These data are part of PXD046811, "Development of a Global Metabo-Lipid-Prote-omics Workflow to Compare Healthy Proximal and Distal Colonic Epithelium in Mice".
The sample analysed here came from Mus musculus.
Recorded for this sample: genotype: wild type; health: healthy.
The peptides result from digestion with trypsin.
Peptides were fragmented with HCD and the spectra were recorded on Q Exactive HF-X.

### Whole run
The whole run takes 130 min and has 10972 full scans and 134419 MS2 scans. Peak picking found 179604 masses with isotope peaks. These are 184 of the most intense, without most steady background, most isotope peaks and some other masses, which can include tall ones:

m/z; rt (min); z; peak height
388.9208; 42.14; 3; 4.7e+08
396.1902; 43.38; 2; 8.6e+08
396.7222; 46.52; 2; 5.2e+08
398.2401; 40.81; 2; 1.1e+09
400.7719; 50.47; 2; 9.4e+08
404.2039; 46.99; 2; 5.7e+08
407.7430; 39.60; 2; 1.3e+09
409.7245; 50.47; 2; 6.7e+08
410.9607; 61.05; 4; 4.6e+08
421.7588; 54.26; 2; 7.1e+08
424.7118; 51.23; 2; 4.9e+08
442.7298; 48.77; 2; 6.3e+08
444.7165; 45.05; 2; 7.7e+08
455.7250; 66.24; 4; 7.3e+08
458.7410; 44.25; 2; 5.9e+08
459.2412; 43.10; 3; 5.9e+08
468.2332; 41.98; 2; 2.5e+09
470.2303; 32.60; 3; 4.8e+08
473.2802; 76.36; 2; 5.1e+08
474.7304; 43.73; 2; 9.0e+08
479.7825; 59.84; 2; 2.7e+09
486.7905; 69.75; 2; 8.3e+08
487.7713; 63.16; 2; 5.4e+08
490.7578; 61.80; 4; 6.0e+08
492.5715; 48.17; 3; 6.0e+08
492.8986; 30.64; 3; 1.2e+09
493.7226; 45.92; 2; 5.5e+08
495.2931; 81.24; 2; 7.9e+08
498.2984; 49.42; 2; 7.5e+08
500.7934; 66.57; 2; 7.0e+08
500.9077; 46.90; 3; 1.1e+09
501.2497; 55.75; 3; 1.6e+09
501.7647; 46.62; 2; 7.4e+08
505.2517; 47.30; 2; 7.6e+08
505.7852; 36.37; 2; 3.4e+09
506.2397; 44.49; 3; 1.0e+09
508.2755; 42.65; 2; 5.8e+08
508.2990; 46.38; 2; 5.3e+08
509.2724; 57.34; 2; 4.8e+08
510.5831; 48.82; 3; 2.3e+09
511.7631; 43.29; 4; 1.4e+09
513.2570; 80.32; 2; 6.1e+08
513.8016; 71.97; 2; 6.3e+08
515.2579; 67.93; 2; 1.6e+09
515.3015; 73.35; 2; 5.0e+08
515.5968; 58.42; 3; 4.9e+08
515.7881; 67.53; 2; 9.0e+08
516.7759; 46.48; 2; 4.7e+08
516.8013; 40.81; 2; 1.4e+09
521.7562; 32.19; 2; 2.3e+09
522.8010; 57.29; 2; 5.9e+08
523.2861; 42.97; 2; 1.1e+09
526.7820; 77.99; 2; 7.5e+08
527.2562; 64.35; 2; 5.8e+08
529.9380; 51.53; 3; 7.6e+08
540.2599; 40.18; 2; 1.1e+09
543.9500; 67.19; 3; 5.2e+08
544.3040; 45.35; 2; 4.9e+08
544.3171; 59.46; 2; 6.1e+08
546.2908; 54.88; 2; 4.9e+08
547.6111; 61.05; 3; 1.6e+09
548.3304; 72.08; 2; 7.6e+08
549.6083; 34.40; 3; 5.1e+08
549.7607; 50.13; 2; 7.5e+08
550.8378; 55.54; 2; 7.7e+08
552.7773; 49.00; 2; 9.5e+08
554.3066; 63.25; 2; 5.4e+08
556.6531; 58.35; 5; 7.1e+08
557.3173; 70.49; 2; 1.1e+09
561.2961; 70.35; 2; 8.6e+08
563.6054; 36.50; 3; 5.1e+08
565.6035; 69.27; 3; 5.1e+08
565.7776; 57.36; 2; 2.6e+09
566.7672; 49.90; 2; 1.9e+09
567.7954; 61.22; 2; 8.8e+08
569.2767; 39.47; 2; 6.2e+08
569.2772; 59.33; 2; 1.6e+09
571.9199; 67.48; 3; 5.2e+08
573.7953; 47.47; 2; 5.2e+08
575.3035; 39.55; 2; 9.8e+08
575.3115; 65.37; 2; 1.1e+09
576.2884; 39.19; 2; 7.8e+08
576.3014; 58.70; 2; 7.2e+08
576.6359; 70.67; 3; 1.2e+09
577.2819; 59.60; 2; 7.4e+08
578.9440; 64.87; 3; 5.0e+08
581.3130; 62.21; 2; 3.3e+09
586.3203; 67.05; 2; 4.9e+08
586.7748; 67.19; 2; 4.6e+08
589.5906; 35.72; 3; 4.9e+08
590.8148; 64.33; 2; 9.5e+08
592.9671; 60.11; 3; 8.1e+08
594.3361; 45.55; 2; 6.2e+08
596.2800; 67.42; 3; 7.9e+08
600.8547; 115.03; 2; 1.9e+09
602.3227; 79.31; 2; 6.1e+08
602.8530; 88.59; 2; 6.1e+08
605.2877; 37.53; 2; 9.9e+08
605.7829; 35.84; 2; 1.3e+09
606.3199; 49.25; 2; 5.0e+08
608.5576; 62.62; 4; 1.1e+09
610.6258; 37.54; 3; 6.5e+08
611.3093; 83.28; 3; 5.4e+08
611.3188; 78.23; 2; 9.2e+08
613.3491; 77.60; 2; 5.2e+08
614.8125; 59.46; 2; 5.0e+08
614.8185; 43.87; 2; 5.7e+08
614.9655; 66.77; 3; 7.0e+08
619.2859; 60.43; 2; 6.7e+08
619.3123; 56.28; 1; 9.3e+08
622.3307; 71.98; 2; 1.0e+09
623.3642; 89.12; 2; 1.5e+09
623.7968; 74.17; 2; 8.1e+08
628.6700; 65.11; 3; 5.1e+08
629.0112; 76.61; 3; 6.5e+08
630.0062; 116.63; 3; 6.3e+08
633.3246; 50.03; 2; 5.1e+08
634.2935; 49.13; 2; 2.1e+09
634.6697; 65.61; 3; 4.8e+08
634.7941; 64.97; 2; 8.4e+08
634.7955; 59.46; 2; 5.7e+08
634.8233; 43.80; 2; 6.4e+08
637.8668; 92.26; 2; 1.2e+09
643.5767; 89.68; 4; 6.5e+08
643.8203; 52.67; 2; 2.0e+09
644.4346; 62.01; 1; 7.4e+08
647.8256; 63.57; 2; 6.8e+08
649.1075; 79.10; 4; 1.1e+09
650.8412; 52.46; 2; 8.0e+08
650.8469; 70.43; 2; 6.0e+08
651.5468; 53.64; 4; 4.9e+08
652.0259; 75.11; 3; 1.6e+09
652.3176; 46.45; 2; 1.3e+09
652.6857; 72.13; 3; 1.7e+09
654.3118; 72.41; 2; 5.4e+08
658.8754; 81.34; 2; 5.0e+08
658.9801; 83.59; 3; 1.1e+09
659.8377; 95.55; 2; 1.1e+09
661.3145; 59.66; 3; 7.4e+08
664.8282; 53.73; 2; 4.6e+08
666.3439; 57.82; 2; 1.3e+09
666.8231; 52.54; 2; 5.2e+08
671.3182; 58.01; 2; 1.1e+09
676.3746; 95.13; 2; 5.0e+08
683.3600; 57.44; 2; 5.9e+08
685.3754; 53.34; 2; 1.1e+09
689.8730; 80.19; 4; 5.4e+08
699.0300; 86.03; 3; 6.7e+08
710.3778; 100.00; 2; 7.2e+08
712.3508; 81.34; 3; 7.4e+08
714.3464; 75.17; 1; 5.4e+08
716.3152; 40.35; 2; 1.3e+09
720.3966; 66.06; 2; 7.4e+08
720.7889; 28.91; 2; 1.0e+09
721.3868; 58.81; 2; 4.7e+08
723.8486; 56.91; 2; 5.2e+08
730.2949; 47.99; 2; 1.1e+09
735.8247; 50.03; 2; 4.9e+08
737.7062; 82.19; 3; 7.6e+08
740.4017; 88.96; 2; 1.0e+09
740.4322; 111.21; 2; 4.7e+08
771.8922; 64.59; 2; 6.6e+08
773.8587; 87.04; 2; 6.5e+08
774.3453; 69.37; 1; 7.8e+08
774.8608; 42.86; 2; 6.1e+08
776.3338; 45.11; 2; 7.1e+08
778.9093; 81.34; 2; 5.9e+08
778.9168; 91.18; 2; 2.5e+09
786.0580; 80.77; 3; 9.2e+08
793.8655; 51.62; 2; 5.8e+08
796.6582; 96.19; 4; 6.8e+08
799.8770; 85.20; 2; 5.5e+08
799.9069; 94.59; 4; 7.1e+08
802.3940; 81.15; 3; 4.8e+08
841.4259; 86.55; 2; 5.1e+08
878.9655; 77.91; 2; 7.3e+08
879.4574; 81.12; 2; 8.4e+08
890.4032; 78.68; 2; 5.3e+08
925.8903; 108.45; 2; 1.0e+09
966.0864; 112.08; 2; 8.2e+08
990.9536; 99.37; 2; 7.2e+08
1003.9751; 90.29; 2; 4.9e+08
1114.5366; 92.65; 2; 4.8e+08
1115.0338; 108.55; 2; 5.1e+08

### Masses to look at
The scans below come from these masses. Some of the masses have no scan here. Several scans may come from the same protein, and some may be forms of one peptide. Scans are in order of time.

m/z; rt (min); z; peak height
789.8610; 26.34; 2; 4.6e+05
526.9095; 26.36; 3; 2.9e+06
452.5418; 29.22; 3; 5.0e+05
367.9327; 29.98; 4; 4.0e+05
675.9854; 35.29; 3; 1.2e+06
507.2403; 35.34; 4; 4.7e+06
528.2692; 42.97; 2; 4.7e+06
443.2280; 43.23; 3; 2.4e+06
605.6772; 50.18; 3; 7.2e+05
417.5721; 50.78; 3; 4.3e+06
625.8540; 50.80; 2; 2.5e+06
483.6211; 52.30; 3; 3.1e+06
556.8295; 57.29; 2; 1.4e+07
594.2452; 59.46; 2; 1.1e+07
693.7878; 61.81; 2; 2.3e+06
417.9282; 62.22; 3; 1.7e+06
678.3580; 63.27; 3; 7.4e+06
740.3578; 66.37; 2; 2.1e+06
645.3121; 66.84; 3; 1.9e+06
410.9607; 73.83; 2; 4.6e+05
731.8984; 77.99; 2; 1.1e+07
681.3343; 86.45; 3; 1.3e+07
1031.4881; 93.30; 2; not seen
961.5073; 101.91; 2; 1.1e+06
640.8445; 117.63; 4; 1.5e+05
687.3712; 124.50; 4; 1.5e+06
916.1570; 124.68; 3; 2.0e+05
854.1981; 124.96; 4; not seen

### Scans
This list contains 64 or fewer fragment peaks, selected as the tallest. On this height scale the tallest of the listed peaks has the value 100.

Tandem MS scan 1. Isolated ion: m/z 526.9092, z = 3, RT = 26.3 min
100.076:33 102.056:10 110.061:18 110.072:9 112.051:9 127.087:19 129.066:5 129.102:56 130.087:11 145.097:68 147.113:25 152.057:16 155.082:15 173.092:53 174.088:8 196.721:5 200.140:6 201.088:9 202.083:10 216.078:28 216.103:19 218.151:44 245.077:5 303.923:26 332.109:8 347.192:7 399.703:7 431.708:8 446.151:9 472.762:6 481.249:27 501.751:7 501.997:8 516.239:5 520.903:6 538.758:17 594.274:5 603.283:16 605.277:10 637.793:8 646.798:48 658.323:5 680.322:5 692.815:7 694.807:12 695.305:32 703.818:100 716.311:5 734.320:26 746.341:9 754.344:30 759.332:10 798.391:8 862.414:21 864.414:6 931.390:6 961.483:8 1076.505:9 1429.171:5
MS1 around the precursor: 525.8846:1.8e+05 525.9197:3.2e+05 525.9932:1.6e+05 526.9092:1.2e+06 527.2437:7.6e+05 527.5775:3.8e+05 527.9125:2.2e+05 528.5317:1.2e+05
Peak assignments:
y12 2+	703.818
a2	145.097
y1-H2O	129.102
b2	173.092
y11 2+	646.798
y2	218.151
y12-NH3 2+	695.305
y13 2+	754.344
y8 2+	481.249
y6	734.320
y1	147.113
y7	862.414
y9 2+	538.758
y10 2+	603.283
b2-H2O	155.082
y12-H2O 2+	694.807
y1-NH3	130.087
Imm-E	102.056
int(NS)	202.083
y5	605.277
int(NSED)	446.151
int(EA)	201.088
y9	1076.505
int(NS-CO)	174.088
y8	961.483
y11-H2O 2+	637.793
y7 2+	431.708
int(SED)	332.109
y3	347.192
y2-H2O	200.140
prec-H2O 3+	520.903
y10-H2O 2+	594.274
y6-H2O	716.311
int(ED)	245.077
Leading candidate: ATNSEDVKEEEEAK
Confidence: 0.99

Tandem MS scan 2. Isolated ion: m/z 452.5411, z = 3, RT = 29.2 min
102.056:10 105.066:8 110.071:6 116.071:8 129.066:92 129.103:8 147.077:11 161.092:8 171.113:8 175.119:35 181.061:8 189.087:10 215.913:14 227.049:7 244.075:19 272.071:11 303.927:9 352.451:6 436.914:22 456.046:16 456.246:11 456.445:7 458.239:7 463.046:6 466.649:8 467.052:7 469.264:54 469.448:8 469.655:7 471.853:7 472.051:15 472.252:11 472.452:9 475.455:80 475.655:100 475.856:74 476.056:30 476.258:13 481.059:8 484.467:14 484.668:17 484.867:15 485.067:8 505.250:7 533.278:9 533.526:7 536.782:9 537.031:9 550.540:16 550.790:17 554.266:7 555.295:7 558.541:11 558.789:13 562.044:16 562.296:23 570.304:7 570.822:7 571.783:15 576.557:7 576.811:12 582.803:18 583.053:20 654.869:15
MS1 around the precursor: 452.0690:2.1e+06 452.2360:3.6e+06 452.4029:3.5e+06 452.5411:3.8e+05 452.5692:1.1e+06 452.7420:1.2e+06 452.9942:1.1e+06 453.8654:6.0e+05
Peak assignments:
y1	175.119
y4	505.250
Imm-H	110.071
Leading candidate: SPASHADGQSGWR
Confidence: 0.60
Lower-ranked matches: another sequence or form, 0.40

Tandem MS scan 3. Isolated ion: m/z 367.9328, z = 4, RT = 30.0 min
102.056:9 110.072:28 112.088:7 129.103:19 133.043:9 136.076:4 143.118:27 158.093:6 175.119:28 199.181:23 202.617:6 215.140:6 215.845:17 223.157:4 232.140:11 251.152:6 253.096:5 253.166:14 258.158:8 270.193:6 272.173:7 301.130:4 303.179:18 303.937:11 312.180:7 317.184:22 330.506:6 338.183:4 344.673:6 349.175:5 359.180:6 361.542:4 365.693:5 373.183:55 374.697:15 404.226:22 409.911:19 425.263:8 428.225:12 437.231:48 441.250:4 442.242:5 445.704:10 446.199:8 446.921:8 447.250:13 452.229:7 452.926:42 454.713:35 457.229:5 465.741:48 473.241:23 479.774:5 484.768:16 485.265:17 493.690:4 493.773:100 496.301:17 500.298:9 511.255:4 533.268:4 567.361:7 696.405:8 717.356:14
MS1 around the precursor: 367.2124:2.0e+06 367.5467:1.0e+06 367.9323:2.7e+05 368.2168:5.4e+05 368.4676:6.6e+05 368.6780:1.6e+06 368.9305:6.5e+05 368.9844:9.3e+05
Peak assignments:
Imm-H	110.072
y1	175.119
b6	717.356
Imm-E	102.056
y3	452.229
Imm-R-NH3	112.088
y1-NH3	158.093
b2	251.152
Imm-Y	136.076
y2	338.183
a2	223.157
Leading candidate: HLVETHYHNYR
Confidence: 0.90
Probably co-isolated: IIRPSETAGR (3+, m/z 367.21): y2 232.140, y3 303.179, y4 404.226, y5 533.268, b5 567.361, b6 696.405

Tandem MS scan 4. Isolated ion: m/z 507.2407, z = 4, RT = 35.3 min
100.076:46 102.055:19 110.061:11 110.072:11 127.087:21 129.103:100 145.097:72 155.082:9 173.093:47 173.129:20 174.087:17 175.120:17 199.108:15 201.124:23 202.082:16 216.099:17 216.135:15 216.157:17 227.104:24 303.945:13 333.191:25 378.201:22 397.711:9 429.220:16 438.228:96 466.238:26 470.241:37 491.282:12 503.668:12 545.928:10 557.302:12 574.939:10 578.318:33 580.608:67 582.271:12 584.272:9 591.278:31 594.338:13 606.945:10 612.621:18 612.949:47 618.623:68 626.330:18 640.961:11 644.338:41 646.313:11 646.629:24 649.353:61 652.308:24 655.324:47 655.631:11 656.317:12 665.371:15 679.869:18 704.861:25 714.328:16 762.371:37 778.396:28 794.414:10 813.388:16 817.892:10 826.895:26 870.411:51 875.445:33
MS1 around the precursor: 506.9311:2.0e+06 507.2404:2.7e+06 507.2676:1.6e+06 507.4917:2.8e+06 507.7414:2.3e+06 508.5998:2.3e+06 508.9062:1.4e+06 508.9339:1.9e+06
Against scan 1, the neutral mass is about 447.23 Da heavier. Recurring here: that scan's b2. Moved by the same mass, divided by the ion's charge: scan 1's y1 to 594.338 (y4 here), y2 to 665.371 (y5 here), y3 to 794.414 (y6 here), y7 2+ to 655.324 (y10 2+ here), y8 2+ to 704.861 (y11 2+ here).
Peak assignments:
a2	145.097
y15 3+	618.623
y14 3+	580.608
y14 2+	870.411
y10 2+	655.324
b2	173.093
y12 2+	762.371
y11 3+	470.241
y9 2+	591.278
y3	466.238
y13 2+	826.895
y5 2+	333.191
y11 2+	704.861
y16 3+	652.308
Imm-E	102.055
int(TN)	216.099
y1	175.120
int(NS-CO)	174.087
int(NS)	202.082
y5	665.371
y4	594.338
y9-H2O 2+	582.271
y10-H2O 2+	646.313
y6	794.414
y13-H2O 2+	817.892
b2-H2O	155.082
y6 2+	397.711
Leading candidate: ATNSEDVKEEEEAKQYR
Confidence: 0.99

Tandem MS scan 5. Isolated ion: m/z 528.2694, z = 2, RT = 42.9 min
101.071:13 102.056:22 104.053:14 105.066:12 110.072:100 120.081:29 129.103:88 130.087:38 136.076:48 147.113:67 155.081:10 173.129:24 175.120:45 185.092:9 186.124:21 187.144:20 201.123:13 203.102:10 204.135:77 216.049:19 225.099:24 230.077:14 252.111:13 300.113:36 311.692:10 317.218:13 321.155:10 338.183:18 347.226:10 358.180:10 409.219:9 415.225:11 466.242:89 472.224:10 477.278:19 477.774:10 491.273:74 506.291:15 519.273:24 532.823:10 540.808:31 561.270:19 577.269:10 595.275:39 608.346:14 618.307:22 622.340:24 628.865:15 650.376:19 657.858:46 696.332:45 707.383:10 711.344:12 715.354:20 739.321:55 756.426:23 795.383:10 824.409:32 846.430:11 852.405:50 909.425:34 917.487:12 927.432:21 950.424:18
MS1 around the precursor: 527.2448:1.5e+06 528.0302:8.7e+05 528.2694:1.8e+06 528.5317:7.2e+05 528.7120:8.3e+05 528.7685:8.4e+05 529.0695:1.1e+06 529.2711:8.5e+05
Peak assignments:
y1-H2O	129.103
y2	204.135
y1	147.113
b7	739.321
b8	852.405
y1-NH3	130.087
b2	300.113
b9	909.425
a8	824.409
y8	756.426
y2-H2O	186.124
y3	317.218
Leading candidate: C(pyrocam)RPSPSALGK
Confidence: 0.40
Lower-ranked matches: another sequence or form, 0.60

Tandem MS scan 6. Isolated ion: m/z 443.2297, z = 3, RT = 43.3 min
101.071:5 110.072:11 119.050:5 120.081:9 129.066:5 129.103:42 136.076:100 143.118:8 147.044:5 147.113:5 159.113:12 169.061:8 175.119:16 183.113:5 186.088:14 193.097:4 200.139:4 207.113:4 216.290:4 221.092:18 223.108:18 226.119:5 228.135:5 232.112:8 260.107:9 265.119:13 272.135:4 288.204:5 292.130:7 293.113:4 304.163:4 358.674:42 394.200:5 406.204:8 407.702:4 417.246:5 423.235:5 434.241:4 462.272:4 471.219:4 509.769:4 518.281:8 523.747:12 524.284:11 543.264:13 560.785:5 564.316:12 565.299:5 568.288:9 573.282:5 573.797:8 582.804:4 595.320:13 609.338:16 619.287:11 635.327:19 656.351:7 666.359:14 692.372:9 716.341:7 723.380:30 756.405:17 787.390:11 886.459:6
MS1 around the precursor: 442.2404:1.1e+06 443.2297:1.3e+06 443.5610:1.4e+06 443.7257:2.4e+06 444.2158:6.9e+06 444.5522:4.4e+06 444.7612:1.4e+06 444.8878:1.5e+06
Peak assignments:
Imm-Y	136.076
y1	175.119
a2	265.119
y4	564.316
y5	692.372
Imm-F	120.081
y9-H2O 2+	573.797
y8 2+	518.281
Imm-Q	101.071
y3	417.246
y2	304.163
b2	293.113
y8-NH3 2+	509.769
y9 2+	582.804
Leading candidate: YETNKQFLER
Confidence: 0.90
Probably co-isolated: GQVC(cam)VMIHSGSR (3+, m/z 444.22): b2 186.088, y4 406.204, y5 543.264, y6 656.351, y7 787.390, y8 886.459

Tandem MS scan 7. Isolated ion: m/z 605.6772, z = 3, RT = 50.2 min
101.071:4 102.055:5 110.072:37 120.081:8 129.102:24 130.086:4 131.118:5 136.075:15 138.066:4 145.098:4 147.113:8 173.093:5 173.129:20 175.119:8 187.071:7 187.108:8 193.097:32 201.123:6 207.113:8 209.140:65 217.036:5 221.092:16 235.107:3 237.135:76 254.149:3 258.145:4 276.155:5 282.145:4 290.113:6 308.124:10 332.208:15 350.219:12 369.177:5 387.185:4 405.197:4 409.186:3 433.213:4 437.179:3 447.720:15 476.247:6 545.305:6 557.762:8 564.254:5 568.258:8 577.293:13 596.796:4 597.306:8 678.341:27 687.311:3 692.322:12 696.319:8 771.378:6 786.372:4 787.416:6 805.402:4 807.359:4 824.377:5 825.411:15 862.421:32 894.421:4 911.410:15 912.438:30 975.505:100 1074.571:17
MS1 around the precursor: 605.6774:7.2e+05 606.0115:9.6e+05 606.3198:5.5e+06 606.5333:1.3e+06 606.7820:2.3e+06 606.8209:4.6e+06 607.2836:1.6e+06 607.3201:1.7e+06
Peak assignments:
Imm-H	110.072
y1	175.119
Imm-F	120.081
y13 2+	787.416
Imm-E	102.055
Imm-Q	101.071
Leading candidate: LKEVVLDTHTTQFKR
Confidence: 0.60
Lower-ranked matches: another sequence or form, 0.40
Probably co-isolated: HVIGLQMGSNR (2+, m/z 606.32): b2 237.135, b3 350.219, y4 433.213, y5 564.254, y7 805.402, y8 862.421, y9 975.505, y10 1074.571

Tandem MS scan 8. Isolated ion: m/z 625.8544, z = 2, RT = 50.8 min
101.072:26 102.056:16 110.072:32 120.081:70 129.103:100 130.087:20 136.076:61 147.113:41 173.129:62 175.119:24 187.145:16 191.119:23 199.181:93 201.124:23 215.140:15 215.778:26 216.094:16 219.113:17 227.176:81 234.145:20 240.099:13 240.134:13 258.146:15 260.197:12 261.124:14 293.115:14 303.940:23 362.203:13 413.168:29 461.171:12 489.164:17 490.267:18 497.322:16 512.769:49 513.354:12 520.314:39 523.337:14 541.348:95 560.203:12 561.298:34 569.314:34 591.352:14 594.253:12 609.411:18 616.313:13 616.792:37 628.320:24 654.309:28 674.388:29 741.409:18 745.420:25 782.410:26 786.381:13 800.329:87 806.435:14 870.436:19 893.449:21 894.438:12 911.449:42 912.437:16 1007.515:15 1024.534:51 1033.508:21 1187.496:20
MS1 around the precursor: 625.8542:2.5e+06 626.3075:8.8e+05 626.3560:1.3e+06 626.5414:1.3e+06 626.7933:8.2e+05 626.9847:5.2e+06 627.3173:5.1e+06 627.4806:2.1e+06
Peak assignments:
y1-H2O	129.103
a2	199.181
b2	227.176
Imm-Y	136.076
y8	1024.534
y8 2+	512.769
y7	911.449
y1	147.113
y9 2+	569.314
y5	654.309
y6	782.410
y1-NH3	130.087
Imm-E	102.056
y8-NH3	1007.515
y3	362.203
Leading candidate: LLIEKYETNK
Confidence: 0.99

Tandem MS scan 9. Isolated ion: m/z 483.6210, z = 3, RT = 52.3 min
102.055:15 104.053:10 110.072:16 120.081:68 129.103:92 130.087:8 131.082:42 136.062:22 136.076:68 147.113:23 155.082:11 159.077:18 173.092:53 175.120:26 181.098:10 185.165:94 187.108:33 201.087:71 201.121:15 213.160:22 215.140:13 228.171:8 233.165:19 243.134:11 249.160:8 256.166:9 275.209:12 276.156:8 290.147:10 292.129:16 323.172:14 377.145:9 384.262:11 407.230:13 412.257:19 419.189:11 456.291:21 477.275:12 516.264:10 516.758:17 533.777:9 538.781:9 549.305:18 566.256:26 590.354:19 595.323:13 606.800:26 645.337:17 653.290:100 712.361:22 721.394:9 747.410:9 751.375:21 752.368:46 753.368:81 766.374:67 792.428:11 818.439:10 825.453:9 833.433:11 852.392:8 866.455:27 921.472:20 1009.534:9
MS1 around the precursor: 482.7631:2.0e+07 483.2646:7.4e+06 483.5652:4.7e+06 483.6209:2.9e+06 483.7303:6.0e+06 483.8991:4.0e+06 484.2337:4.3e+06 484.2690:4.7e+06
Peak assignments:
y1-H2O	129.103
Imm-F	120.081
y3-NH3 2+	187.108
y1	147.113
y5	590.354
y2	275.209
y9	1009.534
b2	228.171
y1-NH3	130.087
Leading candidate: VKVISGQFLSDKK
Confidence: 0.90
Probably co-isolated: AEISFEDR (2+, m/z 483.73): y1 175.120, b2 201.087, y2 290.147, y3 419.189, y4 566.256, y5 653.290, y6 766.374

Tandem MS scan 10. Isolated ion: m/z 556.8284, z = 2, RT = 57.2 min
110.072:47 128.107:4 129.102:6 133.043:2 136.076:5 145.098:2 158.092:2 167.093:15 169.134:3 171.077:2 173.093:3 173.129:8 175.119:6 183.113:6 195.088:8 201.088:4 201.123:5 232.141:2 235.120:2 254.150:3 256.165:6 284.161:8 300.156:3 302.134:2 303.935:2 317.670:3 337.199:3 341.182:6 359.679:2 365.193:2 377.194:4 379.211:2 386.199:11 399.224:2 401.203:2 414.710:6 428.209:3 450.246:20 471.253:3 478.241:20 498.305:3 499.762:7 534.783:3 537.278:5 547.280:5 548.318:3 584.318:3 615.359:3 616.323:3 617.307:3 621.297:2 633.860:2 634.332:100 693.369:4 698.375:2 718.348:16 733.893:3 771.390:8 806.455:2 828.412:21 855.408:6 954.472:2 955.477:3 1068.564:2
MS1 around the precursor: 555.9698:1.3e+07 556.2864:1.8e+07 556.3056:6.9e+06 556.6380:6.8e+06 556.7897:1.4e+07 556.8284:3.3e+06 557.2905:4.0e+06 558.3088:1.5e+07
Peak assignments:
y1	175.119
prec-NH3 2+	548.318
y6	615.359
b4	498.305
y1-NH3	158.092
Leading candidate: RLLDGLAQAR
Confidence: 0.60
Lower-ranked matches: another sequence or form, 0.40
Probably co-isolated: VTAEVVLVHPGGGSTSR (3+, m/z 555.97): b2 201.123, b4 401.203, y7 621.297, y8 718.348, y9 855.408, y10 954.472

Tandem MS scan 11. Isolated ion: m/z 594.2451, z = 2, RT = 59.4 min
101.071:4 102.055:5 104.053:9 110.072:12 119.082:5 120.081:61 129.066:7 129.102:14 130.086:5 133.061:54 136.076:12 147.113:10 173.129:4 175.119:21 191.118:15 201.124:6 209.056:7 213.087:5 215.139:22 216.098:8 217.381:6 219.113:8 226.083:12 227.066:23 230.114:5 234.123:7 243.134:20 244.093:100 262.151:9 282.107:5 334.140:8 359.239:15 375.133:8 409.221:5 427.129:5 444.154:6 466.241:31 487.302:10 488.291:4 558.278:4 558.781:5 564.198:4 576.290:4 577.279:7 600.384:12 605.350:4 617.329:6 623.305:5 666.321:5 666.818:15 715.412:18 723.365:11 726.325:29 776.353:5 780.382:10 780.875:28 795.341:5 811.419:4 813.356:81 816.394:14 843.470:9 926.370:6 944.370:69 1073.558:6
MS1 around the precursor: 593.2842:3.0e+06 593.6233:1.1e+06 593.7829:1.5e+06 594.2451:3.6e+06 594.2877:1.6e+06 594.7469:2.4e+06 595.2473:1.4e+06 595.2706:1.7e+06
Peak assignments:
b2	244.093
y7	813.356
Imm-F	120.081
y4	466.241
y6	726.325
b2-NH3	227.066
y1	175.119
b2-H2O	226.083
Imm-M	104.053
y2	262.151
int(EGF)	334.140
a2	216.098
b3	375.133
y5-H2O	577.279
b4-H2O	444.154
y3	409.221
y7-H2O	795.341
Imm-E	102.055
Imm-Q	101.071
Leading candidate: DQMSMEGFSR
Confidence: 0.99

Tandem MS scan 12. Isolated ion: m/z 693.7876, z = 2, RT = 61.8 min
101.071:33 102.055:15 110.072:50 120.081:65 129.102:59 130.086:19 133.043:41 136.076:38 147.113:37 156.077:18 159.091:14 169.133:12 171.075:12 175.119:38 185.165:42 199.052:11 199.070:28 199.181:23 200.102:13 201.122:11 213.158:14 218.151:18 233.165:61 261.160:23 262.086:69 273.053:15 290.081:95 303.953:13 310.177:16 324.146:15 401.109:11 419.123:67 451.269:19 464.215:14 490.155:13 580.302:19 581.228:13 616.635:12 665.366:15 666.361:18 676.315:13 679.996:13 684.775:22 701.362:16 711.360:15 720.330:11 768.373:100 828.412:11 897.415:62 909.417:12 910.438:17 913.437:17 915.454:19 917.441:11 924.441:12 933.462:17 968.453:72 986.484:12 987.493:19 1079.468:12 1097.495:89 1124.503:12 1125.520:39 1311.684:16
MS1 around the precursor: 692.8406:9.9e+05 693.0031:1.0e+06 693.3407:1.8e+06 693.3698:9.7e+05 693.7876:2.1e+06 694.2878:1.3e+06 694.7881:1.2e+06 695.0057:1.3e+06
Peak assignments:
y6	768.373
b2	290.081
y9	1097.495
y8	968.453
a2	262.086
b3	419.123
y7	897.415
a1	133.043
y1	175.119
Imm-Y	136.076
y3	451.269
Imm-E	102.055
b3-H2O	401.109
Leading candidate: C(cam)EEAEGMEYLR
Confidence: 0.99

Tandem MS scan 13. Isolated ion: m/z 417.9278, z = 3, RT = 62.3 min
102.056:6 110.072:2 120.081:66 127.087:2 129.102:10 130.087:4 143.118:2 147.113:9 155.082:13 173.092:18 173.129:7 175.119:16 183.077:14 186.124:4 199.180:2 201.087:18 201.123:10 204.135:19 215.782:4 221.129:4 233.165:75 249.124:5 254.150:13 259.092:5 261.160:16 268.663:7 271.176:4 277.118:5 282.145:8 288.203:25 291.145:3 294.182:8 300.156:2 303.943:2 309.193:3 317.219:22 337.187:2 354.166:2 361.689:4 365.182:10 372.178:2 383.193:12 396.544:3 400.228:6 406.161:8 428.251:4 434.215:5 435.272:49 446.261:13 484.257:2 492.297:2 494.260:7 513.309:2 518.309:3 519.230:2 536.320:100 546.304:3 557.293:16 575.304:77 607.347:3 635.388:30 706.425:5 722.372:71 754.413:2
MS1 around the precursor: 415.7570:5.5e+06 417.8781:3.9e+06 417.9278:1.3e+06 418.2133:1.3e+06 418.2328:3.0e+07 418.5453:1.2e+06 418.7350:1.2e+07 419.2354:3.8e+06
Peak assignments:
Imm-F	120.081
y5	635.388
y1	175.119
b2	249.124
a2	221.129
b5 2+	309.193
Imm-H	110.072
Leading candidate: TFRVLLPLHR
Confidence: 0.30
Lower-ranked matches: SSHLKRPKIGK via the M+1 peak, 0.05; another sequence or form, 0.65
Probably co-isolated: LFEELGK (2+, m/z 418.23): y1 147.113, y2 204.135, b2 261.160, y3 317.219, y4 446.261, y5 575.304, y6 722.372

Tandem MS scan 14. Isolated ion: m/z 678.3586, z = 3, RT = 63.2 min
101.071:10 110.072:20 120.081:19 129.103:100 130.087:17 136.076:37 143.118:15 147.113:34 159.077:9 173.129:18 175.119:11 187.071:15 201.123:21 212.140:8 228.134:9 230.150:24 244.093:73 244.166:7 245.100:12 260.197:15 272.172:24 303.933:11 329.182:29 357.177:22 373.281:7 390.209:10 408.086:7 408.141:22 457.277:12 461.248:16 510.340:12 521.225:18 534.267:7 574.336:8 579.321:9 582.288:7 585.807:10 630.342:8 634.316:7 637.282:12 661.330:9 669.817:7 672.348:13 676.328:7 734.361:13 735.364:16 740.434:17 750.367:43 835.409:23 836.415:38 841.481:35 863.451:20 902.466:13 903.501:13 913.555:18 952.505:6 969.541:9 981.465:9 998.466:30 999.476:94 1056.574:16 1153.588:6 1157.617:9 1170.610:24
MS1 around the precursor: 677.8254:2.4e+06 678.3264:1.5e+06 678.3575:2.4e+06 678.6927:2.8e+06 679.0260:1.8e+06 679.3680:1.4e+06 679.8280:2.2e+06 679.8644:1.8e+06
Peak assignments:
y1-H2O	129.103
b6	750.367
Imm-Y	136.076
y7	841.481
y1	147.113
y10	1170.610
b2	230.150
int(DEY)	408.141
b7	863.451
Imm-H	110.072
int(DEYL)	521.225
y6	740.434
y1-NH3	130.087
y9	1056.574
y2	260.197
y15 2+	902.466
prec-H2O 3+	672.348
b5	637.282
y4	510.340
Imm-Q	101.071
y10 2+	585.807
y8	969.541
b2-H2O	212.140
y3	373.281
y10-NH3	1153.588
y8-NH3	952.505
Leading candidate: TKDEYLINSQTTEHIIK
Confidence: 0.99
Probably co-isolated: DAGIYTC(cam)IATNR (2+, m/z 677.82): y1 175.119, b2 187.071, b3 244.093, b4 357.177, y3 390.209, y4 461.248, y6 734.361, y7 835.409, y8 998.466

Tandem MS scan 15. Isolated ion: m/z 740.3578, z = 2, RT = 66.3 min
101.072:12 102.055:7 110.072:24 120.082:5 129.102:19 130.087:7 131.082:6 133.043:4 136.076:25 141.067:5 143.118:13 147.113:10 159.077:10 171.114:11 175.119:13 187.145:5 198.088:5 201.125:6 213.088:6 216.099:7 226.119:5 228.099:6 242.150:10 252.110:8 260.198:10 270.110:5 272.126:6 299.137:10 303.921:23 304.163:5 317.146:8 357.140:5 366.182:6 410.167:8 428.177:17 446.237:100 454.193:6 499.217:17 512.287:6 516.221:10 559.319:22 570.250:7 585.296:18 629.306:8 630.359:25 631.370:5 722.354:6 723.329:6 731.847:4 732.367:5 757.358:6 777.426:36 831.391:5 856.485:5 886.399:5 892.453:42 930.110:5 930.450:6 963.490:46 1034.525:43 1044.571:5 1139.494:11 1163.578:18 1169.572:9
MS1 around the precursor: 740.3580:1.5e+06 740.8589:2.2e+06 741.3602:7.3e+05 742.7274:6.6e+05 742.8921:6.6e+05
Peak assignments:
y4	446.237
y9	963.490
y10	1034.525
y8	892.453
y7	777.426
y6	630.359
y5	559.319
y11	1163.578
b6-H2O	499.217
b5-H2O	428.177
y1	175.119
b4-H2O	299.137
b2	159.077
b4	317.146
b3	216.099
b7-H2O	570.250
Imm-E	102.055
int(EAA)	272.126
a2	131.082
b3-H2O	198.088
Imm-F	120.082
b2-H2O	141.067
prec-NH3 2+	731.847
Leading candidate: ASGTEAADFALPSSR
Confidence: 0.99

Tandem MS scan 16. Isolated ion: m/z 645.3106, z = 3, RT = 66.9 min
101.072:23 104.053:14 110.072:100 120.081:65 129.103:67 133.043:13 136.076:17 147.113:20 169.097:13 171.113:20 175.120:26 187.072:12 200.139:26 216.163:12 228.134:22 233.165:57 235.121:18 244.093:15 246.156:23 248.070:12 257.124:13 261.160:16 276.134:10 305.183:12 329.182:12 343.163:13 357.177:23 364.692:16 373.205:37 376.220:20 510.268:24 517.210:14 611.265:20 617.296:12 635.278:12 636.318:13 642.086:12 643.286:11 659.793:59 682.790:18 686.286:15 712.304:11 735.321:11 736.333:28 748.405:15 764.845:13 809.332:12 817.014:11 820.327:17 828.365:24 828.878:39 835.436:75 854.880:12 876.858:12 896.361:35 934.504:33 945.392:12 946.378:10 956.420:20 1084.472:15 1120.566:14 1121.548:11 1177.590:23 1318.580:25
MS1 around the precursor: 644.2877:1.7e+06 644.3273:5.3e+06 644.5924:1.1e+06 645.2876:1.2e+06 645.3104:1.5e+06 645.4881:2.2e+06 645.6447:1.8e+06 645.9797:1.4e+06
Peak assignments:
Imm-H	110.072
Imm-F	120.081
y10 2+	659.793
a2	233.165
y13-NH3 2+	828.878
y1	175.120
y10	1318.580
Imm-Q	101.072
y9 2+	611.265
y7	956.420
b2	261.160
y8	1084.472
Imm-C(cam)	133.043
y12-NH3 2+	764.845
y6	809.332
Leading candidate: LFQQVPHQFC(cam)NTVC(cam)R
Confidence: 0.99
Probably co-isolated: LGGEVSC(cam)LVAGTK (2+, m/z 645.84): y1 147.113, b2 171.113, b3 228.134, y3 305.183, b4 357.177, y4 376.220, y7 748.405, y8 835.436, y9 934.504, y11 1120.566, y12 1177.590

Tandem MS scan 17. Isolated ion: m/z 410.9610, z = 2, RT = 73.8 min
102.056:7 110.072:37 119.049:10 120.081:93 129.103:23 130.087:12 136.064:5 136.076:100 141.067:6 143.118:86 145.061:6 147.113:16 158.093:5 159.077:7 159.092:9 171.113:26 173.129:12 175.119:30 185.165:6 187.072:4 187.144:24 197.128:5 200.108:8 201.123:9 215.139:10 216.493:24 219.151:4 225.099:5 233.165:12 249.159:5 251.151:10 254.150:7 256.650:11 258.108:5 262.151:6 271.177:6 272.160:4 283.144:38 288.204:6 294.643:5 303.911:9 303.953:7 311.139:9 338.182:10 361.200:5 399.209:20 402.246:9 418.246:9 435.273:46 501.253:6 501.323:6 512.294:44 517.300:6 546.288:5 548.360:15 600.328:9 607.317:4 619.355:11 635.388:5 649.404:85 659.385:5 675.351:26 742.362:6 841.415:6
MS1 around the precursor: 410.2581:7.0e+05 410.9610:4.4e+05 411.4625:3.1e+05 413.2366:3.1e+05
Peak assignments: no ion series assigned
Leading candidate: unknown

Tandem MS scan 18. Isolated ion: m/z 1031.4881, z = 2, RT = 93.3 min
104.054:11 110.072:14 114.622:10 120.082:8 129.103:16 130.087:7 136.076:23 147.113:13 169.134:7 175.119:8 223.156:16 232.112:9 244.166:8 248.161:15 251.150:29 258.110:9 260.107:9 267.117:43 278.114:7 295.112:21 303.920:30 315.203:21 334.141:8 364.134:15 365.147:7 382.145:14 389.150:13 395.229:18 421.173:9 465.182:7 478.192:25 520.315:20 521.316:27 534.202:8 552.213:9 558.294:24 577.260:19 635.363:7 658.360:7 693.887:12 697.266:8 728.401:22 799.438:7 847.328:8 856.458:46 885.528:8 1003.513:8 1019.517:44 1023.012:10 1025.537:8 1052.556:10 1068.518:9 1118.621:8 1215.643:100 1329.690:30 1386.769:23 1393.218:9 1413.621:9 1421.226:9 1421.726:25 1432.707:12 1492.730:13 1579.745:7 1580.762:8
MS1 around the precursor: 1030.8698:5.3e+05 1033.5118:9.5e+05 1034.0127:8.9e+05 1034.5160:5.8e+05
Peak assignments:
y11	1215.643
y8	856.458
y9	1019.517
a2	267.117
y12	1329.690
y4	558.294
Imm-Y	136.076
y6	728.401
b2	295.112
y3	395.229
y1-H2O	129.103
y2	248.161
b3-H2O	364.134
b3	382.145
y1	147.113
y13	1492.730
Imm-M	104.054
b5-H2O	552.213
b7	847.328
Imm-F	120.082
y7	799.438
int(SYN)	365.147
y1-NH3	130.087
int(YN)	278.114
b4-H2O	465.182
Leading candidate: MYSTSYNPVYGAGIYFTK
Confidence: 0.99

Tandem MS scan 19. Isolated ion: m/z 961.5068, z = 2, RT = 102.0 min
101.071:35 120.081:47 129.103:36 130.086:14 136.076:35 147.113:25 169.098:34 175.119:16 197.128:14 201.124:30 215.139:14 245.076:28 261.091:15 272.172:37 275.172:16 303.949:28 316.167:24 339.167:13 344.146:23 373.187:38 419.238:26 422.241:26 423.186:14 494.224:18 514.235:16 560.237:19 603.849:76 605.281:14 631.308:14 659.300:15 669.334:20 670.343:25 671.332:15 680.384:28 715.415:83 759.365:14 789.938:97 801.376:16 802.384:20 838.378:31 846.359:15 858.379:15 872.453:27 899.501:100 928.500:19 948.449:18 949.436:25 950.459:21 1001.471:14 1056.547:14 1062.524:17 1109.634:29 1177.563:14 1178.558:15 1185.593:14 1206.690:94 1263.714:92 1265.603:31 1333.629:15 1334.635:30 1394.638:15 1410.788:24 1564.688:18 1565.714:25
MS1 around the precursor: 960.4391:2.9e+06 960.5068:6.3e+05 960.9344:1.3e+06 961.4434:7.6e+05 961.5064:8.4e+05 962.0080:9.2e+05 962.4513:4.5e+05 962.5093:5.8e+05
Peak assignments:
y8	899.501
y15 2+	789.938
y11	1206.690
y12	1263.714
y6	715.415
y11 2+	603.849
Imm-F	120.081
int(PAFG)	373.187
y1-H2O	129.103
Imm-Q	101.071
int(PA)	169.098
y10	1109.634
b2	245.076
y3	422.241
y1	147.113
y13	1410.788
int(PAF)	316.167
b3	344.146
b5-H2O	494.224
y2	275.172
b6	659.300
b4-H2O	423.186
y1-NH3	130.086
a6	631.308
int(VP)	197.128
Leading candidate: EDVPAFGPPLPSPPVFQK
Confidence: 0.99

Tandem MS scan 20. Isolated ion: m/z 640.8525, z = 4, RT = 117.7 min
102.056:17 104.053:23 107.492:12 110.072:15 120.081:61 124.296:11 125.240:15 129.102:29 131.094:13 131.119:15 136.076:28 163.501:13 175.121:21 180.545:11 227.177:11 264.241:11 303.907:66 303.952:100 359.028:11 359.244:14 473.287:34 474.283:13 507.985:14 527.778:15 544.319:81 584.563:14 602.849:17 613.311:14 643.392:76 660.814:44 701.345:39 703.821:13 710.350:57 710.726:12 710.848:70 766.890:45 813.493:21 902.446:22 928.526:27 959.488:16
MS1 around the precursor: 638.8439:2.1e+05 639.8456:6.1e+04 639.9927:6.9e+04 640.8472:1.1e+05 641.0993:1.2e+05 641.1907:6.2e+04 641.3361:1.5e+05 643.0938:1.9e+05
Peak assignments:
y5	544.319
y6	643.392
b12 2+ M+1	710.848
Imm-F	120.081
b12 2+	710.350
b13 2+	766.890
b11 2+	660.814
b12-H2O 2+	701.345
y4	473.287
y9	928.526
b16 2+	902.446
y1	175.121
y8	813.493
Imm-E	102.056
y3	359.244
Leading candidate: RPDKSFDPFTEVIVDGIVANALR via the M+1 peak
Confidence: 0.90

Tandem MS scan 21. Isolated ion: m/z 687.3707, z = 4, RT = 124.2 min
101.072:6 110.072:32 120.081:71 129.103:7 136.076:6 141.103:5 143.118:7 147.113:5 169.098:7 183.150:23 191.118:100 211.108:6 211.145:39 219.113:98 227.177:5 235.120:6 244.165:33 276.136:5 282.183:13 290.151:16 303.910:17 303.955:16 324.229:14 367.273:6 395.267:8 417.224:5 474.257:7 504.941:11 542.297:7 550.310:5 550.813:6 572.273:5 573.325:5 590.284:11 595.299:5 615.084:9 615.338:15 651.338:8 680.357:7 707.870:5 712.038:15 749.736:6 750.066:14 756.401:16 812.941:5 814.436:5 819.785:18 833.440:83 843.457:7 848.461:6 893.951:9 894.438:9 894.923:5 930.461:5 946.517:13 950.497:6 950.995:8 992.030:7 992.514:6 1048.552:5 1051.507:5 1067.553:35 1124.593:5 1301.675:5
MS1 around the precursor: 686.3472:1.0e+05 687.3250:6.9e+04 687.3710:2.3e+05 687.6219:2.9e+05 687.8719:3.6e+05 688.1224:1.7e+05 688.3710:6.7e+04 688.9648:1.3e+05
Peak assignments:
a2	191.118
b2	219.113
y7	833.440
Imm-F	120.081
int(PI)	211.145
y18 2+	1067.553
y2	244.165
Imm-H	110.072
int(PI-CO)	183.150
y21 3+	819.785
b3	290.151
y18 3+	712.038
y21 4+ M+1	615.338
int(PIL)	324.229
y19 3+ M+1	750.066
y8	946.517
int(API)	282.183
int(PYVTE)	590.284
y21 4+	615.084
y15 2+	893.951
y16 2+ M+1	950.995
int(APIL)	395.267
int(AP)	169.098
y22 3+	843.457
y4	474.257
y1-H2O	129.103
y9 2+	542.297
y19 3+	749.736
y16 2+	950.497
int(PH)	235.120
Imm-Y	136.076
Imm-Q	101.072
int(AP-CO)	141.103
y7 2+	417.224
y1	147.113
y5	573.325
int(IL)	227.177
int(FQ)	276.136
Leading candidate: AFAPILPHLAEEVFQHIPYVTEPK
Confidence: 0.99

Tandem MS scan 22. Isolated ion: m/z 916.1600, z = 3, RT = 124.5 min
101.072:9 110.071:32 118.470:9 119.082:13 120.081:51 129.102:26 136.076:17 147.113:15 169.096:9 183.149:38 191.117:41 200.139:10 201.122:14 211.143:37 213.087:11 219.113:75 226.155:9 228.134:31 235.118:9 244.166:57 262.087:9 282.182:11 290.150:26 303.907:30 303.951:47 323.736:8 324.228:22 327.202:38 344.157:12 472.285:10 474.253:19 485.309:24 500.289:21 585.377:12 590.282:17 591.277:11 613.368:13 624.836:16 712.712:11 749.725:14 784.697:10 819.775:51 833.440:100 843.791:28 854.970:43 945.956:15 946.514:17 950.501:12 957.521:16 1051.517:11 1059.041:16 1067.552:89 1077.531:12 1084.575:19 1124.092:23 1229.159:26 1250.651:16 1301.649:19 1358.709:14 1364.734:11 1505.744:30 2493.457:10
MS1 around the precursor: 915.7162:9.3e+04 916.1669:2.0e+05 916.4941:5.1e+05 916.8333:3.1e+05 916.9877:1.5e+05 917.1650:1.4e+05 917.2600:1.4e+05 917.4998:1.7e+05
Same neutral mass as scan 21, at another charge and at about the same time. The peaks in common include that scan's y1, y2, y4, y7, y8, y16 2+, y18 2+ and y21 3+.
Peak assignments:
y7	833.440
y18 2+	1067.552
b2	219.113
y2	244.166
y21 3+	819.775
Imm-F	120.081
a2	191.117
int(PI-CO)	183.149
int(PI)	211.143
Imm-H	110.071
y21 2+	1229.159
b3	290.150
y1-H2O	129.102
y19 2+	1124.092
int(PIL)	324.228
b5	500.289
y4	474.253
Imm-Y	136.076
y8	946.514
int(PYVTE)	590.282
b17 2+	957.521
y18-NH3 2+	1059.041
y1	147.113
y11	1358.709
int(VT)	201.122
b6	613.368
y16 2+	950.501
a6	585.377
int(API)	282.182
y2-H2O	226.155
int(AP)	169.096
Imm-Q	101.072
int(PH)	235.118
Leading candidate: AFAPILPHLAEEVFQHIPYVTEPK
Confidence: 0.90

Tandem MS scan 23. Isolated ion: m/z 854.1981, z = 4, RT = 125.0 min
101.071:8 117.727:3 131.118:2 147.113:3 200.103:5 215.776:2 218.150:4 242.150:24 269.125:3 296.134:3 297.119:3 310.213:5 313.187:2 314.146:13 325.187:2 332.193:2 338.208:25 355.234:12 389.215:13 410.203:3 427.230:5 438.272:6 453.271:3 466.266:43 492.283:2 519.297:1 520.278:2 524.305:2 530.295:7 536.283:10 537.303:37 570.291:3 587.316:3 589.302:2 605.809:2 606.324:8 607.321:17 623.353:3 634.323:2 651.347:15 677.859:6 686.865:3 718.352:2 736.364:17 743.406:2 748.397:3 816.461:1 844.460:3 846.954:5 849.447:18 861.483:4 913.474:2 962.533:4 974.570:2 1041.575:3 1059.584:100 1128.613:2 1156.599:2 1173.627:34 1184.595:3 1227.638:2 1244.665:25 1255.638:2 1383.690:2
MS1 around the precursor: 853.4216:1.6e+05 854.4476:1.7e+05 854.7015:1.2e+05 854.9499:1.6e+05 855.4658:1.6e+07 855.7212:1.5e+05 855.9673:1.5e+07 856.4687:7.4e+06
Peak assignments: no ion series assigned
Leading candidate: no peptide assigned

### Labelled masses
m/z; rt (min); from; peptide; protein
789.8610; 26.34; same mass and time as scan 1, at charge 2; ATNSEDVKEEEEAK; Plcb3
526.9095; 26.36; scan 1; ATNSEDVKEEEEAK; Plcb3
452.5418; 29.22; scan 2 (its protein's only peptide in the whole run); SPASHADGQSGWR (uncertain); Nfx1, if the peptide is right (rests on one peptide)
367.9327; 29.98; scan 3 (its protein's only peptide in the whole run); HLVETHYHNYR; Rpp40 (rests on one peptide)
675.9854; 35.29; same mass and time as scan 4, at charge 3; ATNSEDVKEEEEAKQYR; Plcb3
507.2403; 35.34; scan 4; ATNSEDVKEEEEAKQYR; Plcb3
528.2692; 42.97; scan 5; C(pyrocam)RPSPSALGK (only a guess); Plcb3, if the peptide is right
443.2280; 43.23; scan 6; YETNKQFLER; Plcb3
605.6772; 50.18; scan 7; LKEVVLDTHTTQFKR (uncertain); Plcb3, if the peptide is right
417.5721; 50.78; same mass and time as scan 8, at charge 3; LLIEKYETNK; Plcb3
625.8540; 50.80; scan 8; LLIEKYETNK; Plcb3
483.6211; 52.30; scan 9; VKVISGQFLSDKK; Plcb3
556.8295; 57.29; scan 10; RLLDGLAQAR (uncertain); Plcb3, if the peptide is right
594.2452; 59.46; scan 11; DQMSMEGFSR; Plcb3
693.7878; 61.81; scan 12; C(cam)EEAEGMEYLR; Rap1gap2
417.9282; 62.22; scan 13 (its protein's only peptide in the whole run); TFRVLLPLHR (only a guess); Hdac3, if the peptide is right (rests on one peptide)
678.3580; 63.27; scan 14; TKDEYLINSQTTEHIIK; Iars2
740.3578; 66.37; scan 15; ASGTEAADFALPSSR; Tp53bp1
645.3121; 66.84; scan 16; LFQQVPHQFC(cam)NTVC(cam)R; Parp9
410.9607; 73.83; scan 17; no label; -
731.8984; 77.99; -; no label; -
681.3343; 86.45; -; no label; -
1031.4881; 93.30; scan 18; MYSTSYNPVYGAGIYFTK; Parp9
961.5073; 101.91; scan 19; EDVPAFGPPLPSPPVFQK; Rap1gap2
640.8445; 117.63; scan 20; RPDKSFDPFTEVIVDGIVANALR via the M+1 peak; Plcb3
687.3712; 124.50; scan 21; AFAPILPHLAEEVFQHIPYVTEPK; Iars2
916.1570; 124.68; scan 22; AFAPILPHLAEEVFQHIPYVTEPK; Iars2
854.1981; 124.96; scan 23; no label; -

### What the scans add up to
- Scans 1, 4, 6, 8, 9, 11 and 20: 7 peptides of 1-phosphatidylinositol 4,5-bisphosphate phosphodiesterase beta-3 (Plcb3, P51432). These scans cover residues 274-298, 708-743 and 1016-1032 of its 1234 residues. Scans 5, 7 and 10 may belong here too.
- Scans 12 and 19: 2 peptides of Rap1 GTPase-activating protein 2 (Rap1gap2, Q5SVL6). These scans cover residues 166-176 and 388-405 of its 712 residues.
- Scans 14, 21 and 22: 2 peptides of Isoleucine--tRNA ligase, mitochondrial (Iars2, Q8BIJ6). These scans cover residues 539-555 and 833-856 of its 1012 residues.
- Scans 16 and 18: 2 peptides of Protein mono-ADP-ribosyltransferase PARP9 (Parp9, Q8CAS9). These scans cover residues 710-724 and 730-747 of its 866 residues.